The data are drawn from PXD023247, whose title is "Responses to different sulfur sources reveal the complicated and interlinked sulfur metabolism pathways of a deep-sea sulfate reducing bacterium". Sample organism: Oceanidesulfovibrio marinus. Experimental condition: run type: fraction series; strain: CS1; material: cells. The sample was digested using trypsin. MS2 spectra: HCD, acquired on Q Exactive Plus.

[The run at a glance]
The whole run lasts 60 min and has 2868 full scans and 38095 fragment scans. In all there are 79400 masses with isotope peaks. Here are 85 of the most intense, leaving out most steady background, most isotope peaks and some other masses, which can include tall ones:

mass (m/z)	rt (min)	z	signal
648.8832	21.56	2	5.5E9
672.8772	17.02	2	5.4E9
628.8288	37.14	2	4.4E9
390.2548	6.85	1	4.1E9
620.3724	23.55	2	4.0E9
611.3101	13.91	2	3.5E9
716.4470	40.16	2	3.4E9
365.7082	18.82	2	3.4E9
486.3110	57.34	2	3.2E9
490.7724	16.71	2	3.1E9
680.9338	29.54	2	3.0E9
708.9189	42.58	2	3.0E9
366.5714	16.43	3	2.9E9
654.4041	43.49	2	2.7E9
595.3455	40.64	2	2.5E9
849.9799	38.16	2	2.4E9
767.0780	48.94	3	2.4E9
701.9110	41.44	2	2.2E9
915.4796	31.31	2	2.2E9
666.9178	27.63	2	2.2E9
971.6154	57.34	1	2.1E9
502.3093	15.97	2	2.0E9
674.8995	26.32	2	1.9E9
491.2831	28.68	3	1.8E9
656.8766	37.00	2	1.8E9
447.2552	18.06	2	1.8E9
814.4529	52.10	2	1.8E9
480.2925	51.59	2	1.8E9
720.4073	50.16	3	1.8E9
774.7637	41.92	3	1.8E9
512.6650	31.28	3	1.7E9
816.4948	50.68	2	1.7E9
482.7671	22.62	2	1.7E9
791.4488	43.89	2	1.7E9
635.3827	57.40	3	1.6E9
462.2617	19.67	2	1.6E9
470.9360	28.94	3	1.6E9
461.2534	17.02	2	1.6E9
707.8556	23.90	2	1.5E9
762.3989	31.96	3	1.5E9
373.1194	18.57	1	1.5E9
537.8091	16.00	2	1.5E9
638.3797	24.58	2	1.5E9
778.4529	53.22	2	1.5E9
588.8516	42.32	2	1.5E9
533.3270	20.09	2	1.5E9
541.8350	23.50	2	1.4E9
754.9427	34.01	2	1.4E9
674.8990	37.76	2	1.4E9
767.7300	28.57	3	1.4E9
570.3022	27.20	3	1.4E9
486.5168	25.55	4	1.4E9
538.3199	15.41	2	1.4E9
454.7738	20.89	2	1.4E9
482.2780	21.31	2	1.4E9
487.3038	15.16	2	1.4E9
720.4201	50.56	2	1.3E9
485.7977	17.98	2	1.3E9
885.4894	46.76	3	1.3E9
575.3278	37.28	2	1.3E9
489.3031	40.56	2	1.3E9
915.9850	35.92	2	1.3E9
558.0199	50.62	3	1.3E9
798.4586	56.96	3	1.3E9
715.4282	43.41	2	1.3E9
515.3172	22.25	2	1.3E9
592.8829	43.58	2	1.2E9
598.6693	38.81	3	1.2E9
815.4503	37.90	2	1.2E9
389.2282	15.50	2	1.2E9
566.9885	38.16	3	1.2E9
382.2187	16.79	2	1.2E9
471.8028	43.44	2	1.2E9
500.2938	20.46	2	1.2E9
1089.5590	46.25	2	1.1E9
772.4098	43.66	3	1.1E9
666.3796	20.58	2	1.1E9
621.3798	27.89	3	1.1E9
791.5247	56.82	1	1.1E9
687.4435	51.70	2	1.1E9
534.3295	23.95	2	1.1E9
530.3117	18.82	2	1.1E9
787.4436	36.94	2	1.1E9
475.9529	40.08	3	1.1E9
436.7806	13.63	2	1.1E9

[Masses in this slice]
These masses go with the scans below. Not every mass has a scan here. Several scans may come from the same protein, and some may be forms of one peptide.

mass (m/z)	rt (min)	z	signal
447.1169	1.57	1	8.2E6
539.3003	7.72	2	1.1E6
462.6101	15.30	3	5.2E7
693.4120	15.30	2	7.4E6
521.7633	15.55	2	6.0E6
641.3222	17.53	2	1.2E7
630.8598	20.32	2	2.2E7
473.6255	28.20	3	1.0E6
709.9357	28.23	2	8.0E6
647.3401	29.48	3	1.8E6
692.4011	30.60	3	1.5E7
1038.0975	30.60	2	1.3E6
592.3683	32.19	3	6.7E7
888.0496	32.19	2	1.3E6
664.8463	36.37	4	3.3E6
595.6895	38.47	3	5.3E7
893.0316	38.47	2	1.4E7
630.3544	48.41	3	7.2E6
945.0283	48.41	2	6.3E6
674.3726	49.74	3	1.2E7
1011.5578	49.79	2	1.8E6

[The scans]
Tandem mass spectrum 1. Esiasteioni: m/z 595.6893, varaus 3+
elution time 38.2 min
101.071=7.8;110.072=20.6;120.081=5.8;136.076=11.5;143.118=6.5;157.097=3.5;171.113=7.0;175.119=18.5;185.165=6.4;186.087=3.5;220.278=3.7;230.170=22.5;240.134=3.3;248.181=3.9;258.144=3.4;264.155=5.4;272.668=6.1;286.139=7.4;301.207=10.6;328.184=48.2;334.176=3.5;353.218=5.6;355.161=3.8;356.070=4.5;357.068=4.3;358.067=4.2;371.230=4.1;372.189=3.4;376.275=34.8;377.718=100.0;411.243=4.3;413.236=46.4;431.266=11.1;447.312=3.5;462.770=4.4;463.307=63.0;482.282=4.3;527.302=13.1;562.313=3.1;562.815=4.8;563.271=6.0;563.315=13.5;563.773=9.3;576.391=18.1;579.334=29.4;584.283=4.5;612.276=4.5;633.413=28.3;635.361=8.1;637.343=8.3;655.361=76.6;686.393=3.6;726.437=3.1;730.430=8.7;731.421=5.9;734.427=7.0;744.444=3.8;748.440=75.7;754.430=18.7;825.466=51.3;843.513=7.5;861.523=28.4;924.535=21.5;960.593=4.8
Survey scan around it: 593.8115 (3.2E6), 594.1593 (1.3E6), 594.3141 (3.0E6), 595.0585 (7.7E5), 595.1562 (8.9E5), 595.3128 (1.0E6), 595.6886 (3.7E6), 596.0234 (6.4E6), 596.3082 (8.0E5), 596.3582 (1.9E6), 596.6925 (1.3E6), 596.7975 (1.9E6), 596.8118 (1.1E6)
Top candidate: (+229.16)-APEQVAVLN(+0.98)GLSK(+229.16) - 99%
Explained peaks: 376.275: y1, 463.307: y2, 576.391: y3, 633.413: y4, 748.440: y5, 861.523: y6, 431.266: y6^2, 960.593: y7, 301.207: b1, 527.302: b3, 655.361: b4, 754.430: b5, 825.466: b6, 924.535: b7, 730.430: y5-H2O, 843.513: y6-H2O, 726.437: a5, 143.118: int. VA-CO, 171.113: int. VA, 240.134: int. GLS-H2O, 258.144: int. GLS, 286.139: int. LN(+0.98)G, 328.184: int. VLN(+0.98), 355.161: int. PEQ, 101.071: Q immonium, 230.170: whole tag

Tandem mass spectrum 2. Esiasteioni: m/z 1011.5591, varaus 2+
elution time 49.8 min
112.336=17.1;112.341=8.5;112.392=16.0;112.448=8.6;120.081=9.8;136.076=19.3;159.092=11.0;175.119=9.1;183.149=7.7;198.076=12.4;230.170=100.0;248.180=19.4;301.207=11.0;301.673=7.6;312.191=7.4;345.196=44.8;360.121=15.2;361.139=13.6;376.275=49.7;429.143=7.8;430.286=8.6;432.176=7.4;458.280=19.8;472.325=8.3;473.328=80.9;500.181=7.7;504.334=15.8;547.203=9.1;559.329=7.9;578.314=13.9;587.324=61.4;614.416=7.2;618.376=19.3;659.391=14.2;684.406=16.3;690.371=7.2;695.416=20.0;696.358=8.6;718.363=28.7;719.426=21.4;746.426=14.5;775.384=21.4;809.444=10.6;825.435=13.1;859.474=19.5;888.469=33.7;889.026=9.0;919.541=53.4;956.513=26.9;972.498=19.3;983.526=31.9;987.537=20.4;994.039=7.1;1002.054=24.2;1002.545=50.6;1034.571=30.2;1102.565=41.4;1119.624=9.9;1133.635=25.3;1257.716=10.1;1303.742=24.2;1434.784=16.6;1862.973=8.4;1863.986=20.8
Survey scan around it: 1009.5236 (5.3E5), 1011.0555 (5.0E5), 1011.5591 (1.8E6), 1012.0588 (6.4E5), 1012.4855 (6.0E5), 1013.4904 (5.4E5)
Top candidate: (+229.16)-DLEMGIVDSLTNQK(+229.16) at M+1 - 99%
Explained peaks: 376.275: y1, 504.334: y2, 618.376: y3, 719.426: y4, 919.541: y6, 1034.571: y7, 1133.635: y8, 1303.742: y10, 1434.784: y11, 345.196: b1, 458.280: b2, 587.324: b3, 718.363: b4, 775.384: b5, 888.469: b6, 987.537: b7, 1102.565: b8, 430.286: a2, 559.329: a3, 690.371: a4, 1002.054: parent-H2O^2, 1002.545: parent-NH3^2, 230.170: whole tag

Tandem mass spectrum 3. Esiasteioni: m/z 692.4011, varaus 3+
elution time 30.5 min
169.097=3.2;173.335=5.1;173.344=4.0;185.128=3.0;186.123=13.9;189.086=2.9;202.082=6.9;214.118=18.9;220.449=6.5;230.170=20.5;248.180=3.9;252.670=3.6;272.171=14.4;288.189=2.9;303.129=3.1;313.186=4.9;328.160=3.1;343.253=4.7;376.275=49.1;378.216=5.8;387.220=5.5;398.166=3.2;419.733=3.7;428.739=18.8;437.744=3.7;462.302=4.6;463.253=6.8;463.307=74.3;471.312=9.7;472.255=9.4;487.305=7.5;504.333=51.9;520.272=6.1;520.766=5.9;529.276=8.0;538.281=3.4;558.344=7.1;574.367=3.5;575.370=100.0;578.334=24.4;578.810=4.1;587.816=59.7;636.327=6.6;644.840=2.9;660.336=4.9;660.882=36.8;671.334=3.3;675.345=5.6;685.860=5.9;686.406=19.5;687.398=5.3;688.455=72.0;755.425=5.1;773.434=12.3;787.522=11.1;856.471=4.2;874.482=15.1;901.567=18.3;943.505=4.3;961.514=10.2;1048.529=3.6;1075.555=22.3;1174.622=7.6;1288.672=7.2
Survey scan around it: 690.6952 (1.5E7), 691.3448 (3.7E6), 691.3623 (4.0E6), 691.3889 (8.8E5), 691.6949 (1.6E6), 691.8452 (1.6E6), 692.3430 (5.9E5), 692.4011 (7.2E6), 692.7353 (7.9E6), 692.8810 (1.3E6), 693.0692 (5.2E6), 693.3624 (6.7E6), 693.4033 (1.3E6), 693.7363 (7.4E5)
Top candidate: (+229.16)-IQSQSTSNVNVIAQK(+229.16) - 99%
Explained peaks: 376.275: y1, 504.333: y2, 252.670: y2^2, 575.370: y3, 288.189: y3^2, 688.455: y4, 787.522: y5, 901.567: y6, 343.253: b1, 471.312: b2, 558.344: b3, 686.406: b4, 773.434: b5, 874.482: b6, 961.514: b7, 1075.555: b8, 1174.622: b9, 1288.672: b10, 487.305: y2-NH3, 755.425: b5-H2O, 856.471: b6-H2O, 943.505: b7-H2O, 185.128: int. IA, 186.123: int. NV-CO, 189.086: int. ST, 202.082: int. SN, 214.118: int. NV, 303.129: int. SQS, 313.186: int. VNV, 328.160: int. NVN, 230.170: whole tag

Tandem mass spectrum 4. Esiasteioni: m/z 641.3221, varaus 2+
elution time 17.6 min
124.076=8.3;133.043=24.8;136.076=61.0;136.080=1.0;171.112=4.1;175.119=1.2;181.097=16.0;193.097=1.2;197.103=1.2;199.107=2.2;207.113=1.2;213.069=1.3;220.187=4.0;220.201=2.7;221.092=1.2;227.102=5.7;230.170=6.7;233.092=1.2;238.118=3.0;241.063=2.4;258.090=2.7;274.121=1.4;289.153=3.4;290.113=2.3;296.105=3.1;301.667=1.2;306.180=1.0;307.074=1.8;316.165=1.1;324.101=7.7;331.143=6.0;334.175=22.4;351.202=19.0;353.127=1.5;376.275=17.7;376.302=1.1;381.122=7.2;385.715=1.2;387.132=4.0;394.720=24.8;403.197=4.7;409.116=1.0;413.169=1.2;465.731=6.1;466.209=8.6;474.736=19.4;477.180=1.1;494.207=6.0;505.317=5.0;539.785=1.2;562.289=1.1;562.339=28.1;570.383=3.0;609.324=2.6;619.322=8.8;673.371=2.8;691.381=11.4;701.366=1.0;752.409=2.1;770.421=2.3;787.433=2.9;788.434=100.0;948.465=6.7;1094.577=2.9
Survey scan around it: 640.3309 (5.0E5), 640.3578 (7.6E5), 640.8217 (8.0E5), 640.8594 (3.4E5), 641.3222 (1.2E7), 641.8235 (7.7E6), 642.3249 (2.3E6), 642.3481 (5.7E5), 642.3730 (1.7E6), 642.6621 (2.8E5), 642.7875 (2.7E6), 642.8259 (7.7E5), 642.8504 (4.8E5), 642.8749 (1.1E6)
Top candidate: LGYC(+57.02)PEGEK(+229.16) - 99%
Explained peaks: 376.275: y1, 505.317: y2, 562.339: y3, 691.381: y4, 788.434: y5, 394.720: y5^2, 948.465: y6, 474.736: y6^2, 171.112: b2, 334.175: b3, 494.207: b4, 673.371: y4-H2O, 770.421: y5-H2O, 385.715: y5-H2O^2, 465.731: y6-H2O^2, 316.165: b3-H2O, 306.180: a3, 466.209: a4, 193.097: int. GY-CO, 199.107: int. PE-CO, 221.092: int. GY, 227.102: int. PE, 258.090: int. C(+57.02)P, 296.105: int. YC(+57.02)-CO, 324.101: int. YC(+57.02), 381.122: int. GYC(+57.02), 387.132: int. C(+57.02)PE, 413.169: int. PEGE, 133.043: C(cam) immonium, 136.076: Y immonium, 230.170: whole tag

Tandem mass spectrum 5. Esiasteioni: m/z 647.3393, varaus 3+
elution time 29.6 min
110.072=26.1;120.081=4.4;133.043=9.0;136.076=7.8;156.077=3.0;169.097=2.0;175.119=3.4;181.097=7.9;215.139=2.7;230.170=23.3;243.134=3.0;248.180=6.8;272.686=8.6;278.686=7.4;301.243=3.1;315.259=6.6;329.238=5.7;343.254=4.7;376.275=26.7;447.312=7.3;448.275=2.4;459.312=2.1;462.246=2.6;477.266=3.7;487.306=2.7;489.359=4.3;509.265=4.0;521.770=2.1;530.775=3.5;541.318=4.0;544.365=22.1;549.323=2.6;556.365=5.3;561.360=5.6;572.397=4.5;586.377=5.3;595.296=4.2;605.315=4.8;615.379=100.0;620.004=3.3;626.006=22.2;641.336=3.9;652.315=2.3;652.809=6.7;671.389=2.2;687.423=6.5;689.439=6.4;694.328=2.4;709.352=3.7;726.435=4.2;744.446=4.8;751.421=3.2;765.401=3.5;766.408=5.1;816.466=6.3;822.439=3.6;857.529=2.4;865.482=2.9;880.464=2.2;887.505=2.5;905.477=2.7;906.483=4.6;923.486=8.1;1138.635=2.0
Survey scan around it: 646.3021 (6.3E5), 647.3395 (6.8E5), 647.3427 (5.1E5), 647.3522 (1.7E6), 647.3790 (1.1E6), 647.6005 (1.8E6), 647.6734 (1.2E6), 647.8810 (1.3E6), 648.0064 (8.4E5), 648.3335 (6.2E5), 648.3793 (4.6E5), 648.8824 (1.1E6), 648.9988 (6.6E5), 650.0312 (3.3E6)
Top candidate: (+229.16)-VGYC(+57.02)LTHEDM(+15.99)IK(+229.16) - 99%
Explained peaks: 376.275: y1, 489.359: y2, 751.421: y4, 880.464: y5, 509.265: y6^2, 329.238: b1, 549.323: b3, 709.352: b4, 822.439: b5, 923.486: b6, 530.775: b7^2, 595.296: b8^2, 652.809: b9^2, 572.397: y3-CH4SO, 687.423: y4-CH4SO, 816.466: y5-CH4SO, 477.266: y6-CH4SO^2, 905.477: b6-H2O, 521.770: b7-H2O^2, 301.243: a1, 626.006: parent-CH4SO^3, 641.336: parent-H2O^3, 110.072: H immonium, 133.043: C(cam) immonium, 136.076: Y immonium, 230.170: whole tag

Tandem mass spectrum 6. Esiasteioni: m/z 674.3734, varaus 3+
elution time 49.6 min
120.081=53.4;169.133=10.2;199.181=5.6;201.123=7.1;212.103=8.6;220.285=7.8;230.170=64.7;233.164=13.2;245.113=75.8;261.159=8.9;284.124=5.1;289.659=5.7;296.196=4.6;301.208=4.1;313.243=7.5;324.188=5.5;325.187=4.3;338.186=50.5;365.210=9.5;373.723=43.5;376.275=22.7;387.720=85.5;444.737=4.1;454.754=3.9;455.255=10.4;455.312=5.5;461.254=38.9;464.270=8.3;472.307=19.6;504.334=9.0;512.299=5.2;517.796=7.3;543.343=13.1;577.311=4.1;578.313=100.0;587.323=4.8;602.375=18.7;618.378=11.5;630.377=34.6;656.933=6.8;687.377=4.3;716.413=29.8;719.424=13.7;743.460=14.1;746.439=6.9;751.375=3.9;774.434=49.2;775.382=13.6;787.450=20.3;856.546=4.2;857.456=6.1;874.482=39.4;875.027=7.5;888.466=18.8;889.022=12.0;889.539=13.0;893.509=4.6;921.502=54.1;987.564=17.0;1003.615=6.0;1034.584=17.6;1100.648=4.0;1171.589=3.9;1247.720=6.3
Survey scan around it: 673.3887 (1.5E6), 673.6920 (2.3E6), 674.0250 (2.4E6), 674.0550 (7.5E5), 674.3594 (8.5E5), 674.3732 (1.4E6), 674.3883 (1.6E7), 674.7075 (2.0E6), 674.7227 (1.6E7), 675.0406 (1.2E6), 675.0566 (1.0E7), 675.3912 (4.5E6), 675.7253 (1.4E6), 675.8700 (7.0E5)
Top candidate: (+229.16)-DLEMGIVDSLTNQK(+229.16) - 90%
Explained peaks: 376.275: y1, 504.334: y2, 618.378: y3, 719.424: y4, 587.323: b3, 775.382: b5, 888.466: b6, 1171.589: b9-H2O, 230.170: whole tag
Probable co-eluting peptide: (+229.16)-AYNPVFIISANK(+229.16)PE [z=3] - 245.113: y2, 464.270: b2, 578.313: b3, 602.375: y3, 716.413: y4, 774.434: b5, 787.450: y5, 874.482: y6, 921.502: b6, 987.564: y7, 1034.584: b7, 1100.648: y8, 1247.720: y9

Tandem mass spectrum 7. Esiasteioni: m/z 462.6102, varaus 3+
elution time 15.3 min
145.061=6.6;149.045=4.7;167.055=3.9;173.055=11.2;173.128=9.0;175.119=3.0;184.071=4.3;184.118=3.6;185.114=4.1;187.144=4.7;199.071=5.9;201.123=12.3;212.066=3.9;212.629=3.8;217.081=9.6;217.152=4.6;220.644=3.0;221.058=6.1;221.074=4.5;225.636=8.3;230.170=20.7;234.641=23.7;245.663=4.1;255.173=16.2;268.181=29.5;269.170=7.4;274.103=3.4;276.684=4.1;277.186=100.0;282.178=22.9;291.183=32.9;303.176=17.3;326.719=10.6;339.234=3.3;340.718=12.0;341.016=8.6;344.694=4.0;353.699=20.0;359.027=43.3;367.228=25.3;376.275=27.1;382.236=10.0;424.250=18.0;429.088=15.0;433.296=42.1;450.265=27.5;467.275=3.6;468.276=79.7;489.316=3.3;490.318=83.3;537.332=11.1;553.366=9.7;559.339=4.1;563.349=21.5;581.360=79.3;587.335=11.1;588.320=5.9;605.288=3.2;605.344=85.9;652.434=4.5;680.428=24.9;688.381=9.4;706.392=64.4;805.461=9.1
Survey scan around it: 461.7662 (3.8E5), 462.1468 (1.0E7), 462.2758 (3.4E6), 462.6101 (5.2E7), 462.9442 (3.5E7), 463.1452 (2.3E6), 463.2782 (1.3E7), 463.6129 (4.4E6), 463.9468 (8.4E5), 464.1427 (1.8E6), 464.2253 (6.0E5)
Top candidate: (+229.16)-HTIVTN(+0.98)GGK(+229.16) - 99%
Explained peaks: 376.275: y1, 433.296: y2, 217.152: y2^2, 490.318: y3, 245.663: y3^2, 605.344: y4, 303.176: y4^2, 706.392: y5, 353.699: y5^2, 805.461: y6, 367.228: b1, 184.118: b1^2, 468.276: b2, 234.641: b2^2, 581.360: b3, 291.183: b3^2, 680.428: b4, 340.718: b4^2, 587.335: y4-H2O, 588.320: y4-NH3, 688.381: y5-H2O, 344.694: y5-H2O^2, 450.265: b2-H2O, 225.636: b2-H2O^2, 563.349: b3-H2O, 282.178: b3-H2O^2, 382.236: b5-H2O^2, 339.234: a1, 553.366: a3, 652.434: a4, 145.061: int. N(+0.98)G-CO, 173.055: int. N(+0.98)G, 173.128: int. VT-CO, 199.071: int. TN(+0.98)-H2O, 201.123: int. VT, 217.081: int. TN(+0.98), 274.103: int. TN(+0.98)G, 230.170: whole tag

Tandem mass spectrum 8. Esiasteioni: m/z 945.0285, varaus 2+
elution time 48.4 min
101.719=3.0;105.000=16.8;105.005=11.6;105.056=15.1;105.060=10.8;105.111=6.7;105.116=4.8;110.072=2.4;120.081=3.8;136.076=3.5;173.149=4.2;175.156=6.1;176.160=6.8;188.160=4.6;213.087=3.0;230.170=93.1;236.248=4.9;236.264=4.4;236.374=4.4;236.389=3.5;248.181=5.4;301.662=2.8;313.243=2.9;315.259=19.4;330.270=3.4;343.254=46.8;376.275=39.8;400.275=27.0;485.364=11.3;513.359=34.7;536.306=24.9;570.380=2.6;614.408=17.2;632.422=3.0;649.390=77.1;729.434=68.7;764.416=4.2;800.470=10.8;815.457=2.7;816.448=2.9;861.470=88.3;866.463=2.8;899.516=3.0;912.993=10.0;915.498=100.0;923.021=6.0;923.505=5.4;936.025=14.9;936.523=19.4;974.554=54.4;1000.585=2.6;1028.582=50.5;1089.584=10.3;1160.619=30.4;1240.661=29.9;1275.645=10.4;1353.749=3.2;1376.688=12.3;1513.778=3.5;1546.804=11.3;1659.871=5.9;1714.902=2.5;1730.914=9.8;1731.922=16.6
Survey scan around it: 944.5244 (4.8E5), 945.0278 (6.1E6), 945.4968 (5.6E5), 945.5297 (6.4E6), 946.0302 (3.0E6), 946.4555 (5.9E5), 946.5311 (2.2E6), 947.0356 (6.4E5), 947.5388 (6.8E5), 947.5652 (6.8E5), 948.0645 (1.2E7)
Top candidate: (+229.16)-LGLTDADIPDLC(+57.02)K(+229.16) - 99%
Explained peaks: 376.275: y1, 536.306: y2, 649.390: y3, 764.416: y4, 861.470: y5, 974.554: y6, 1089.584: y7, 1160.619: y8, 1275.645: y9, 1376.688: y10, 1546.804: y12, 343.254: b1, 400.275: b2, 513.359: b3, 614.408: b4, 729.434: b5, 800.470: b6, 915.498: b7, 1028.582: b8, 1240.661: b10, 1353.749: b11, 1513.778: b12, 315.259: a1, 485.364: a3, 1000.585: a8, 936.025: parent-H2O^2, 213.087: int. PD, 230.170: whole tag, 936.523: parent-H2O^2 iso1

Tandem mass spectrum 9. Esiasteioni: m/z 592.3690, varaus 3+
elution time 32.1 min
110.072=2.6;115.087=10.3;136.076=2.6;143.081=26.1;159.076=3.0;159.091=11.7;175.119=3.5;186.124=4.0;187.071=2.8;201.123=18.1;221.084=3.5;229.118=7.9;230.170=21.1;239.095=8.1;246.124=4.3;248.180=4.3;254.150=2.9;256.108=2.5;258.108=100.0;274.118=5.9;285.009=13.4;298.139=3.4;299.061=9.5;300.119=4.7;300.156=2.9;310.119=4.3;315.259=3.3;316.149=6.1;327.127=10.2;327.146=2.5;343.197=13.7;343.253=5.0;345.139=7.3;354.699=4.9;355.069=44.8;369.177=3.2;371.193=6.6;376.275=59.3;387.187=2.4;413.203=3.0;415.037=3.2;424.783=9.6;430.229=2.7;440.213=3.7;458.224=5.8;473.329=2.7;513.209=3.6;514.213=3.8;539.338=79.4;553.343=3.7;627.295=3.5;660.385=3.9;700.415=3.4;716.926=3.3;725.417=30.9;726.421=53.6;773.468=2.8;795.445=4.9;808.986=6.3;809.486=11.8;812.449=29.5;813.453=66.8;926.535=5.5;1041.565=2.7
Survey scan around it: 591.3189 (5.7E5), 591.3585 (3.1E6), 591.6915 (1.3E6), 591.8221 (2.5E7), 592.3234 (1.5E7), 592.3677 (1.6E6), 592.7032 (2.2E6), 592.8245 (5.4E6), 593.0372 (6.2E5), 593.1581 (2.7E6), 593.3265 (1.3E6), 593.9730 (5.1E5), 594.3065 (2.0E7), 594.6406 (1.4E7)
Top candidate: (+229.16)-LLAGEVDK(+229.16)DK(+229.16) - 90%
Explained peaks: 376.275: y1, 424.783: y3^2, 660.385: y8^2, 716.926: y9^2, 343.253: b1, 700.415: b9^2, 315.259: a1, 230.170: whole tag

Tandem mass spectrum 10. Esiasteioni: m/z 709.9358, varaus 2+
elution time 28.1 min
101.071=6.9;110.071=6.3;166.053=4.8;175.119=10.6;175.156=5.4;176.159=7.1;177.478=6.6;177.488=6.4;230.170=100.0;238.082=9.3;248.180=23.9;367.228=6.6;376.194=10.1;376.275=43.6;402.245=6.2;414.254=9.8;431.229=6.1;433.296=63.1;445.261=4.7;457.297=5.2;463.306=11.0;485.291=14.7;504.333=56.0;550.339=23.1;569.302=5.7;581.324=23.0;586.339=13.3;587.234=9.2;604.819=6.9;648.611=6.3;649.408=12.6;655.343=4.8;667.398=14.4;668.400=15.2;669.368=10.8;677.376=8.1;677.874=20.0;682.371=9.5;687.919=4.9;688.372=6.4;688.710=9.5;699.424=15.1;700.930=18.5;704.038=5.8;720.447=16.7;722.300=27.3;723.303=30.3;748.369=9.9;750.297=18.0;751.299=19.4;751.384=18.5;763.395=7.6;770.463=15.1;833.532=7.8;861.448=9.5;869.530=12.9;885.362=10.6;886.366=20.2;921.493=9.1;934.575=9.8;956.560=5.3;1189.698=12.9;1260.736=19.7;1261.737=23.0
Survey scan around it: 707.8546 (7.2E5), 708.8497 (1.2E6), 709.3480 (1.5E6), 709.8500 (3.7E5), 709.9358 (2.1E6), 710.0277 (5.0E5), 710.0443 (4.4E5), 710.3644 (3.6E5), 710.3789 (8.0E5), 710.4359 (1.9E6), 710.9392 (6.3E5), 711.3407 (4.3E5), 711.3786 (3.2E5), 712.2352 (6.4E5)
Top candidate: (+229.16)-PSATLAVSSK(+229.16) - 99%
Explained peaks: 376.275: y1, 463.306: y2, 550.339: y3, 649.408: y4, 720.447: y5, 833.532: y6, 934.575: y7, 414.254: b2, 485.291: b3, 586.339: b4, 699.424: b5, 770.463: b6, 869.530: b7, 956.560: b8, 457.297: a3, 700.930: parent-H2O^2, 230.170: whole tag

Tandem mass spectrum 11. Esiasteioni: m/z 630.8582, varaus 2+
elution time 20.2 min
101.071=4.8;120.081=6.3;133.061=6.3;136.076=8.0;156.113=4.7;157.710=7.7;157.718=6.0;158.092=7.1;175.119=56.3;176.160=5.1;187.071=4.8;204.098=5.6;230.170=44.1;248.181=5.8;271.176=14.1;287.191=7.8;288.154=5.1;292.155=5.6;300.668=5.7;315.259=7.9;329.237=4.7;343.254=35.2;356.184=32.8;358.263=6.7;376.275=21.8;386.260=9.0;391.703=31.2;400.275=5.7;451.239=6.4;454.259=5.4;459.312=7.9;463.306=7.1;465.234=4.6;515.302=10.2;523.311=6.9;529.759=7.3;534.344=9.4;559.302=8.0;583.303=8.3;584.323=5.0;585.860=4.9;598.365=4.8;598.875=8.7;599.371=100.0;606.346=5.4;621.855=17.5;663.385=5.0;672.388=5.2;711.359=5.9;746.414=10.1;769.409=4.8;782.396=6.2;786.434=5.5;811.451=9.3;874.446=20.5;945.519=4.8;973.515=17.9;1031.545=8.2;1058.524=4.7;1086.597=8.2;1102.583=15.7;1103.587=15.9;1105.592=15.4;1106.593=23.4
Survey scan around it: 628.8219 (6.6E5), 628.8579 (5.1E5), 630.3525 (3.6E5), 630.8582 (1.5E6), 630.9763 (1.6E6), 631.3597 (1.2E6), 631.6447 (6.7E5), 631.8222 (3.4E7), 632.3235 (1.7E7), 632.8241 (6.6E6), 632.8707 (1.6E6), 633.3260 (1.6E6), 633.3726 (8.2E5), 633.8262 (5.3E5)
Top candidate: (+229.16)-GVESSGAGVLR - 99%
Explained peaks: 175.119: y1, 746.414: y8, 287.191: b1, 386.260: b2, 515.302: b3, 874.446: b8, 973.515: b9, 1086.597: b10, 158.092: y1-NH3, 271.176: y2-NH3, 584.323: b4-H2O, 358.263: a2, 945.519: a9, 621.855: parent-H2O^2, 230.170: whole tag

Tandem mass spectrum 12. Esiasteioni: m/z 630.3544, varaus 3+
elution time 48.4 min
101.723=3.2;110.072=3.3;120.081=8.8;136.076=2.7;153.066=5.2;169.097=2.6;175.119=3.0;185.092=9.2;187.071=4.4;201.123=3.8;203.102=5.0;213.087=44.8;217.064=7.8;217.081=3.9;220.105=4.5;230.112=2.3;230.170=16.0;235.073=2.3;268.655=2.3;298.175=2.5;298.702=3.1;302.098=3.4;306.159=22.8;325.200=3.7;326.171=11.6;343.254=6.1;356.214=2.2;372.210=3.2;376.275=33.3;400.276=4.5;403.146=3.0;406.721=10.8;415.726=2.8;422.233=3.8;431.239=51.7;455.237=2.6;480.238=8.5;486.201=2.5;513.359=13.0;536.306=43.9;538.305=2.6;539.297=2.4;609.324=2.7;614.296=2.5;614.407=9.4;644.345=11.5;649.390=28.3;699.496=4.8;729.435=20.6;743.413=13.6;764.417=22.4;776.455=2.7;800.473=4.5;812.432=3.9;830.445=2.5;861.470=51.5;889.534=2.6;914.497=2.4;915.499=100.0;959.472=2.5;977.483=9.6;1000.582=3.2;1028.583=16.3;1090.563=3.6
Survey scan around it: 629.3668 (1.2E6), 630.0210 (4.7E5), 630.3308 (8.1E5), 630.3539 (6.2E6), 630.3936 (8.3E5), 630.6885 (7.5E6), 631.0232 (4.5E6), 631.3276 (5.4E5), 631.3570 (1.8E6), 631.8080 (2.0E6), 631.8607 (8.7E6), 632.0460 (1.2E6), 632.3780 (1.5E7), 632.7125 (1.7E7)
Same neutral mass as scan 8, in a different charge state and at about the same time. The peaks in common include that scan's b6, b7, b8, y1, y2, y3, y4 and y5.
Top candidate: (+229.16)-LGLTDADIPDLC(+57.02)K(+229.16) - 99%
Explained peaks: 376.275: y1, 536.306: y2, 268.655: y2^2, 649.390: y3, 325.200: y3^2, 764.417: y4, 861.470: y5, 431.239: y5^2, 343.254: b1, 400.276: b2, 513.359: b3, 614.407: b4, 729.435: b5, 800.473: b6, 915.499: b7, 1028.583: b8, 422.233: y5-H2O^2, 1000.582: a8, 185.092: int. PD-CO, 187.071: int. DA, 213.087: int. PD, 217.081: int. TD, 302.098: int. DAD, 326.171: int. DIP, 403.146: int. TDAD, 486.201: int. PDLC(+57.02), 230.170: whole tag

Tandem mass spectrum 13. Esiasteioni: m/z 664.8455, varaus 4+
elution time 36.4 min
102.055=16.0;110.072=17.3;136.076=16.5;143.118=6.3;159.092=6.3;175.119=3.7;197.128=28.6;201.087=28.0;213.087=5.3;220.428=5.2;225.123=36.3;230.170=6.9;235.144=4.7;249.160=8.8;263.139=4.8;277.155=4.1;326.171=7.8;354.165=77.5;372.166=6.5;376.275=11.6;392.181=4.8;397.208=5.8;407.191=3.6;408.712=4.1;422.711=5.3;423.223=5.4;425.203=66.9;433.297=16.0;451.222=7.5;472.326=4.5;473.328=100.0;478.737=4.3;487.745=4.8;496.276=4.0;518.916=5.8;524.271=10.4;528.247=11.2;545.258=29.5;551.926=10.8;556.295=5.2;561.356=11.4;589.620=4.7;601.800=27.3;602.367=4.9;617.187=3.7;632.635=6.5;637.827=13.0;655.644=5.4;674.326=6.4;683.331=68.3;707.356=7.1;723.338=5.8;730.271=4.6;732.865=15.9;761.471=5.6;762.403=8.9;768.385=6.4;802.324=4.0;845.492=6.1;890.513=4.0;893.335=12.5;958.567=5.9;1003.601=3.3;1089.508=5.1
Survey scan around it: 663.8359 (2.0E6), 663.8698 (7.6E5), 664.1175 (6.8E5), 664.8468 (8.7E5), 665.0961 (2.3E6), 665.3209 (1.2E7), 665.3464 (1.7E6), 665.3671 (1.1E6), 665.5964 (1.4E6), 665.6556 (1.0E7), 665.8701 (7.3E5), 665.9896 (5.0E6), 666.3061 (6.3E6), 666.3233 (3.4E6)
Top candidate: (+229.16)-ADAYGHGLEAC(+57.02)AHALESLQGK(+229.16) - 99%
Explained peaks: 376.275: y1, 433.297: y2, 561.356: y3, 761.471: y5, 890.513: y6, 1003.601: y7, 707.356: b5, 422.711: b6^2, 451.222: b7^2, 723.338: b12^2, 528.247: b13^3, 551.926: b14^3, 589.620: b15^3, 632.635: b16^3, 102.055: E immonium, 110.072: H immonium, 136.076: Y immonium, 230.170: whole tag

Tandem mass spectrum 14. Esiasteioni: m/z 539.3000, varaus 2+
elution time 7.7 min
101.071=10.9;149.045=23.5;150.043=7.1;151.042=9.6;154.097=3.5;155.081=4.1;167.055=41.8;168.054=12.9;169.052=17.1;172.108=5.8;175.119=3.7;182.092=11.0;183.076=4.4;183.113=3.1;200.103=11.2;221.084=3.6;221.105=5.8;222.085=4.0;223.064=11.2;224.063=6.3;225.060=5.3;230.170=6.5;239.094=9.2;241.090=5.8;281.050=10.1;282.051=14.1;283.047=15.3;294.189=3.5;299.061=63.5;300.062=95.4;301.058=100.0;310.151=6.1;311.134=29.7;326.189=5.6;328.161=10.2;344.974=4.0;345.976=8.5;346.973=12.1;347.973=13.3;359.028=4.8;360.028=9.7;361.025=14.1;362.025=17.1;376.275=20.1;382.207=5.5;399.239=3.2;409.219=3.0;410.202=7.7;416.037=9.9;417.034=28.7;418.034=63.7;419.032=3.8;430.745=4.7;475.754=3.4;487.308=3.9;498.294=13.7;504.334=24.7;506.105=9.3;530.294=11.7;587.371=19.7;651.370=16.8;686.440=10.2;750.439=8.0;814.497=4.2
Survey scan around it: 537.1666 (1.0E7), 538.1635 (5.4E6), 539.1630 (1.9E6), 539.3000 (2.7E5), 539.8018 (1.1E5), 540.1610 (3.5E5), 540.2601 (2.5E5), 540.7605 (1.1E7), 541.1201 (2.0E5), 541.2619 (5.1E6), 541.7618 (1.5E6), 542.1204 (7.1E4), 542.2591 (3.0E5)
Top candidate: QAQVM(+15.99)QK(+229.16) - 99%
Explained peaks: 376.275: y1, 504.334: y2, 651.370: y3, 750.439: y4, 200.103: b2, 328.161: b3, 487.308: y2-NH3, 587.371: y3-CH4SO, 686.440: y4-CH4SO, 814.497: y5-CH4SO, 182.092: b2-H2O, 183.076: b2-NH3, 310.151: b3-H2O, 311.134: b3-NH3, 409.219: b4-H2O, 410.202: b4-NH3, 101.071: a1, 172.108: a2, 530.294: parent-H2O^2, 230.170: whole tag

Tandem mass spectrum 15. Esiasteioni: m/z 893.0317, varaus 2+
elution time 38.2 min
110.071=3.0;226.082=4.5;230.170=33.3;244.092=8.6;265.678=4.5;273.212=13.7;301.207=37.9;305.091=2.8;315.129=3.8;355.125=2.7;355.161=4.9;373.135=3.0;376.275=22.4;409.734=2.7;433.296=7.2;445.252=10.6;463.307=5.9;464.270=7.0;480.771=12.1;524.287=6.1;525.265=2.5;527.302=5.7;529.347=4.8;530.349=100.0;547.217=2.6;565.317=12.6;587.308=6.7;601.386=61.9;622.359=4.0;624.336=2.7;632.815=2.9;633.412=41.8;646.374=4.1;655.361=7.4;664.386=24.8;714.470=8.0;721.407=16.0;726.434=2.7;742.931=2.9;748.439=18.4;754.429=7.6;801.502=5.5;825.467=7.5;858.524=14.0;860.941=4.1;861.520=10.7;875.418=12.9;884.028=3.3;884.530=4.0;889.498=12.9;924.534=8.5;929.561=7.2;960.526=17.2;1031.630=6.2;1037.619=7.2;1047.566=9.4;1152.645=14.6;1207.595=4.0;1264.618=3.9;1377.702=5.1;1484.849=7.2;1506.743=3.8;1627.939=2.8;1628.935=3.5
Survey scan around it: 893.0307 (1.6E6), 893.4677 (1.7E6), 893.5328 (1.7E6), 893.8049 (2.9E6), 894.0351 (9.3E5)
The same neutral mass as scan 1, in a different charge state and at about the same time. Recurring here: scan 1's b5, b6, b7, y1, y2, y4, y5 and y6.
Top candidate: (+229.16)-APEQVAVLN(+0.98)GLSK(+229.16) - 99%
Explained peaks: 376.275: y1, 463.307: y2, 633.412: y4, 748.439: y5, 861.520: y6, 1031.630: y8, 1484.849: y12, 742.931: y12^2, 301.207: b1, 527.302: b3, 655.361: b4, 754.429: b5, 825.467: b6, 924.534: b7, 1037.619: b8, 1152.645: b9, 273.212: a1, 726.434: a5, 884.028: parent-H2O^2, 355.161: int. PEQ, 525.265: int. PEQVA, 624.336: int. PEQVAV, 230.170: whole tag, 884.530: parent-H2O^2 iso1

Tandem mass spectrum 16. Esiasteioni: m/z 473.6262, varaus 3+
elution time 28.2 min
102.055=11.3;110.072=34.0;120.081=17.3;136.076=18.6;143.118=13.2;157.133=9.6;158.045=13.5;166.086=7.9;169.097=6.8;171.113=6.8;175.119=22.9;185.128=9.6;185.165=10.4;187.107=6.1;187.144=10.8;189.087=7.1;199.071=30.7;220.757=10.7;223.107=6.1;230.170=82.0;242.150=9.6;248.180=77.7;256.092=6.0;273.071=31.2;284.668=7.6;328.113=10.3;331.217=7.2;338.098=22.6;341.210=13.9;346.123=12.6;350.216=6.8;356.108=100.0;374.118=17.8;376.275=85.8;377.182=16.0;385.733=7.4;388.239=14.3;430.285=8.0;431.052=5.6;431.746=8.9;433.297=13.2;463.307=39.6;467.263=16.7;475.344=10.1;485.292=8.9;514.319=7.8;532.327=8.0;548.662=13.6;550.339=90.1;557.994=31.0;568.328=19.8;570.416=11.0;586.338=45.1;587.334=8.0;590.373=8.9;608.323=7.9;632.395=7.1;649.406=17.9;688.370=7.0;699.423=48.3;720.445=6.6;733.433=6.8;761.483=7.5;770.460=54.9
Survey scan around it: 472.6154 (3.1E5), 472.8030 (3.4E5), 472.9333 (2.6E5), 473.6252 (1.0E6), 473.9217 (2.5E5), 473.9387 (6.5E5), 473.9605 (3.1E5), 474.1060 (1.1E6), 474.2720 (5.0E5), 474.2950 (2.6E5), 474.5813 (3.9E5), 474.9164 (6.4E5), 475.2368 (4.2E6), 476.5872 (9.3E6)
The same neutral mass as scan 10, at another charge and at about the same time. Recurring here: scan 10's b4, b5, b6, y1, y2, y3, y4 and y5.
Top candidate: (+229.16)-PSATLAVSSK(+229.16) - 99%
Explained peaks: 376.275: y1, 463.307: y2, 550.339: y3, 649.406: y4, 720.445: y5, 485.292: b3, 586.338: b4, 699.423: b5, 770.460: b6, 532.327: y3-H2O, 568.328: b4-H2O, 230.170: whole tag

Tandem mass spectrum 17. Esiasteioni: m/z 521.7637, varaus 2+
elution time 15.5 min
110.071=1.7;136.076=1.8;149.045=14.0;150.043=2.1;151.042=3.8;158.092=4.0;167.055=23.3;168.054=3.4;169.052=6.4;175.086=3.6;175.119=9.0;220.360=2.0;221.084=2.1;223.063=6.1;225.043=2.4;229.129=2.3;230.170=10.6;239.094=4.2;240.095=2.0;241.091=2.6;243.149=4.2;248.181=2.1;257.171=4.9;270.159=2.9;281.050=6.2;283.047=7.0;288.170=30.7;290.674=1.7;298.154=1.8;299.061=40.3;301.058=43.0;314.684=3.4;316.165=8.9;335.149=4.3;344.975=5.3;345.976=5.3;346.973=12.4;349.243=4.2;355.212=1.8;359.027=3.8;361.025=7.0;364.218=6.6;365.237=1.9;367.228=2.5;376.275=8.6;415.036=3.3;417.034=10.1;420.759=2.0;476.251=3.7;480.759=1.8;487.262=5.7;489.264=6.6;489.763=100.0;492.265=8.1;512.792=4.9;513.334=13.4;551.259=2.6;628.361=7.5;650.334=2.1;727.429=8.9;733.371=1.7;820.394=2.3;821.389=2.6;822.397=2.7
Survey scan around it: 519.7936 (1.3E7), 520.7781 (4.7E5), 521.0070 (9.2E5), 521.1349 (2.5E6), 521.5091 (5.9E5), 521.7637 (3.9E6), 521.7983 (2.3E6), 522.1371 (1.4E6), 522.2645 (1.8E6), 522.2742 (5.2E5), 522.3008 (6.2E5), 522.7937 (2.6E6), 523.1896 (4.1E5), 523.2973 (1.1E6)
Top candidate: (+229.16)-FDTGM(+15.99)AR - 90%
Explained peaks: 175.119: y1, 551.259: y5, 492.265: b2, 650.334: b4, 158.092: y1-NH3, 229.129: y2-NH3, 487.262: y5-CH4SO, 733.371: b5-CH4SO, 349.243: a1, 489.763: parent-CH4SO^2, 230.170: whole tag

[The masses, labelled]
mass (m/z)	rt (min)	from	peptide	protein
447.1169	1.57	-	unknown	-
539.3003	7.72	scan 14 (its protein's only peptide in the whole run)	QAQVM(+15.99)QK(+229.16)	Nucleoid-associated protein DQK91_10165 (A0A6P1ZI40) (rests on one peptide)
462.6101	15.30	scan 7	(+229.16)-HTIVTN(+0.98)GGK(+229.16)	Pyridoxal phosphate-dependent aminotransferase (A0ABX6NHG1)
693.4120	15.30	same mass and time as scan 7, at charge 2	(+229.16)-HTIVTN(+0.98)GGK(+229.16)	Pyridoxal phosphate-dependent aminotransferase (A0ABX6NHG1)
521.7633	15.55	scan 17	(+229.16)-FDTGM(+15.99)AR	alr
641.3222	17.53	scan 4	LGYC(+57.02)PEGEK(+229.16)	thyX
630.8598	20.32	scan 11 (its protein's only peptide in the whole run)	(+229.16)-GVESSGAGVLR	STAS domain-containing protein (A0A6P1ZQI3) (rests on one peptide)
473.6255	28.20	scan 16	(+229.16)-PSATLAVSSK(+229.16)	Pyridoxal phosphate-dependent aminotransferase (A0ABX6NHG1)
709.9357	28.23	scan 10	(+229.16)-PSATLAVSSK(+229.16)	Pyridoxal phosphate-dependent aminotransferase (A0ABX6NHG1)
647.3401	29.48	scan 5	(+229.16)-VGYC(+57.02)LTHEDM(+15.99)IK(+229.16)	Pyridoxal phosphate-dependent aminotransferase (A0ABX6NHG1)
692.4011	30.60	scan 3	(+229.16)-IQSQSTSNVNVIAQK(+229.16)	Pyridoxal phosphate-dependent aminotransferase (A0ABX6NHG1)
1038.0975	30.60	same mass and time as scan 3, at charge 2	(+229.16)-IQSQSTSNVNVIAQK(+229.16)	Pyridoxal phosphate-dependent aminotransferase (A0ABX6NHG1)
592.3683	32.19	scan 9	(+229.16)-LLAGEVDK(+229.16)DK(+229.16)	thyX
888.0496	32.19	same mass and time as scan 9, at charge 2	(+229.16)-LLAGEVDK(+229.16)DK(+229.16)	thyX
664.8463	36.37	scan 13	(+229.16)-ADAYGHGLEAC(+57.02)AHALESLQGK(+229.16)	alr
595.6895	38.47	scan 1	(+229.16)-APEQVAVLN(+0.98)GLSK(+229.16)	Pyridoxal phosphate-dependent aminotransferase (A0ABX6NHG1)
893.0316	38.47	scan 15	(+229.16)-APEQVAVLN(+0.98)GLSK(+229.16)	Pyridoxal phosphate-dependent aminotransferase (A0ABX6NHG1)
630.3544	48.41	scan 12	(+229.16)-LGLTDADIPDLC(+57.02)K(+229.16)	alr
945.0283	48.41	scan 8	(+229.16)-LGLTDADIPDLC(+57.02)K(+229.16)	alr
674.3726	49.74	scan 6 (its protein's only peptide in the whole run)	(+229.16)-DLEMGIVDSLTNQK(+229.16)	TAXI family TRAP transporter solute-binding subunit (A0A6P1ZHM4) (rests on one peptide)
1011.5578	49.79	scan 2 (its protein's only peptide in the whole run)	(+229.16)-DLEMGIVDSLTNQK(+229.16) at M+1	TAXI family TRAP transporter solute-binding subunit (A0A6P1ZHM4) (rests on one peptide)

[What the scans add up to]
- Scans 1, 3, 5, 7, 10, 15 and 16: 5 peptides of Pyridoxal phosphate-dependent aminotransferase (E8L03_14165, A0ABX6NHG1). These scans cover residues 12-21, 92-100, 225-237, 246-257 and 262-276 of its 391 residues.
- Scans 4 and 9: 2 peptides of Flavin-dependent thymidylate synthase (thyX, A0A6P1ZKV8). These scans cover residues 41-50 and 224-232 of its 242 residues.
- Scans 8, 12, 13 and 17: 3 peptides of Alanine racemase (alr, A0ABX6NIQ9). These scans cover residues 40-60 and 138-157 of its 396 residues.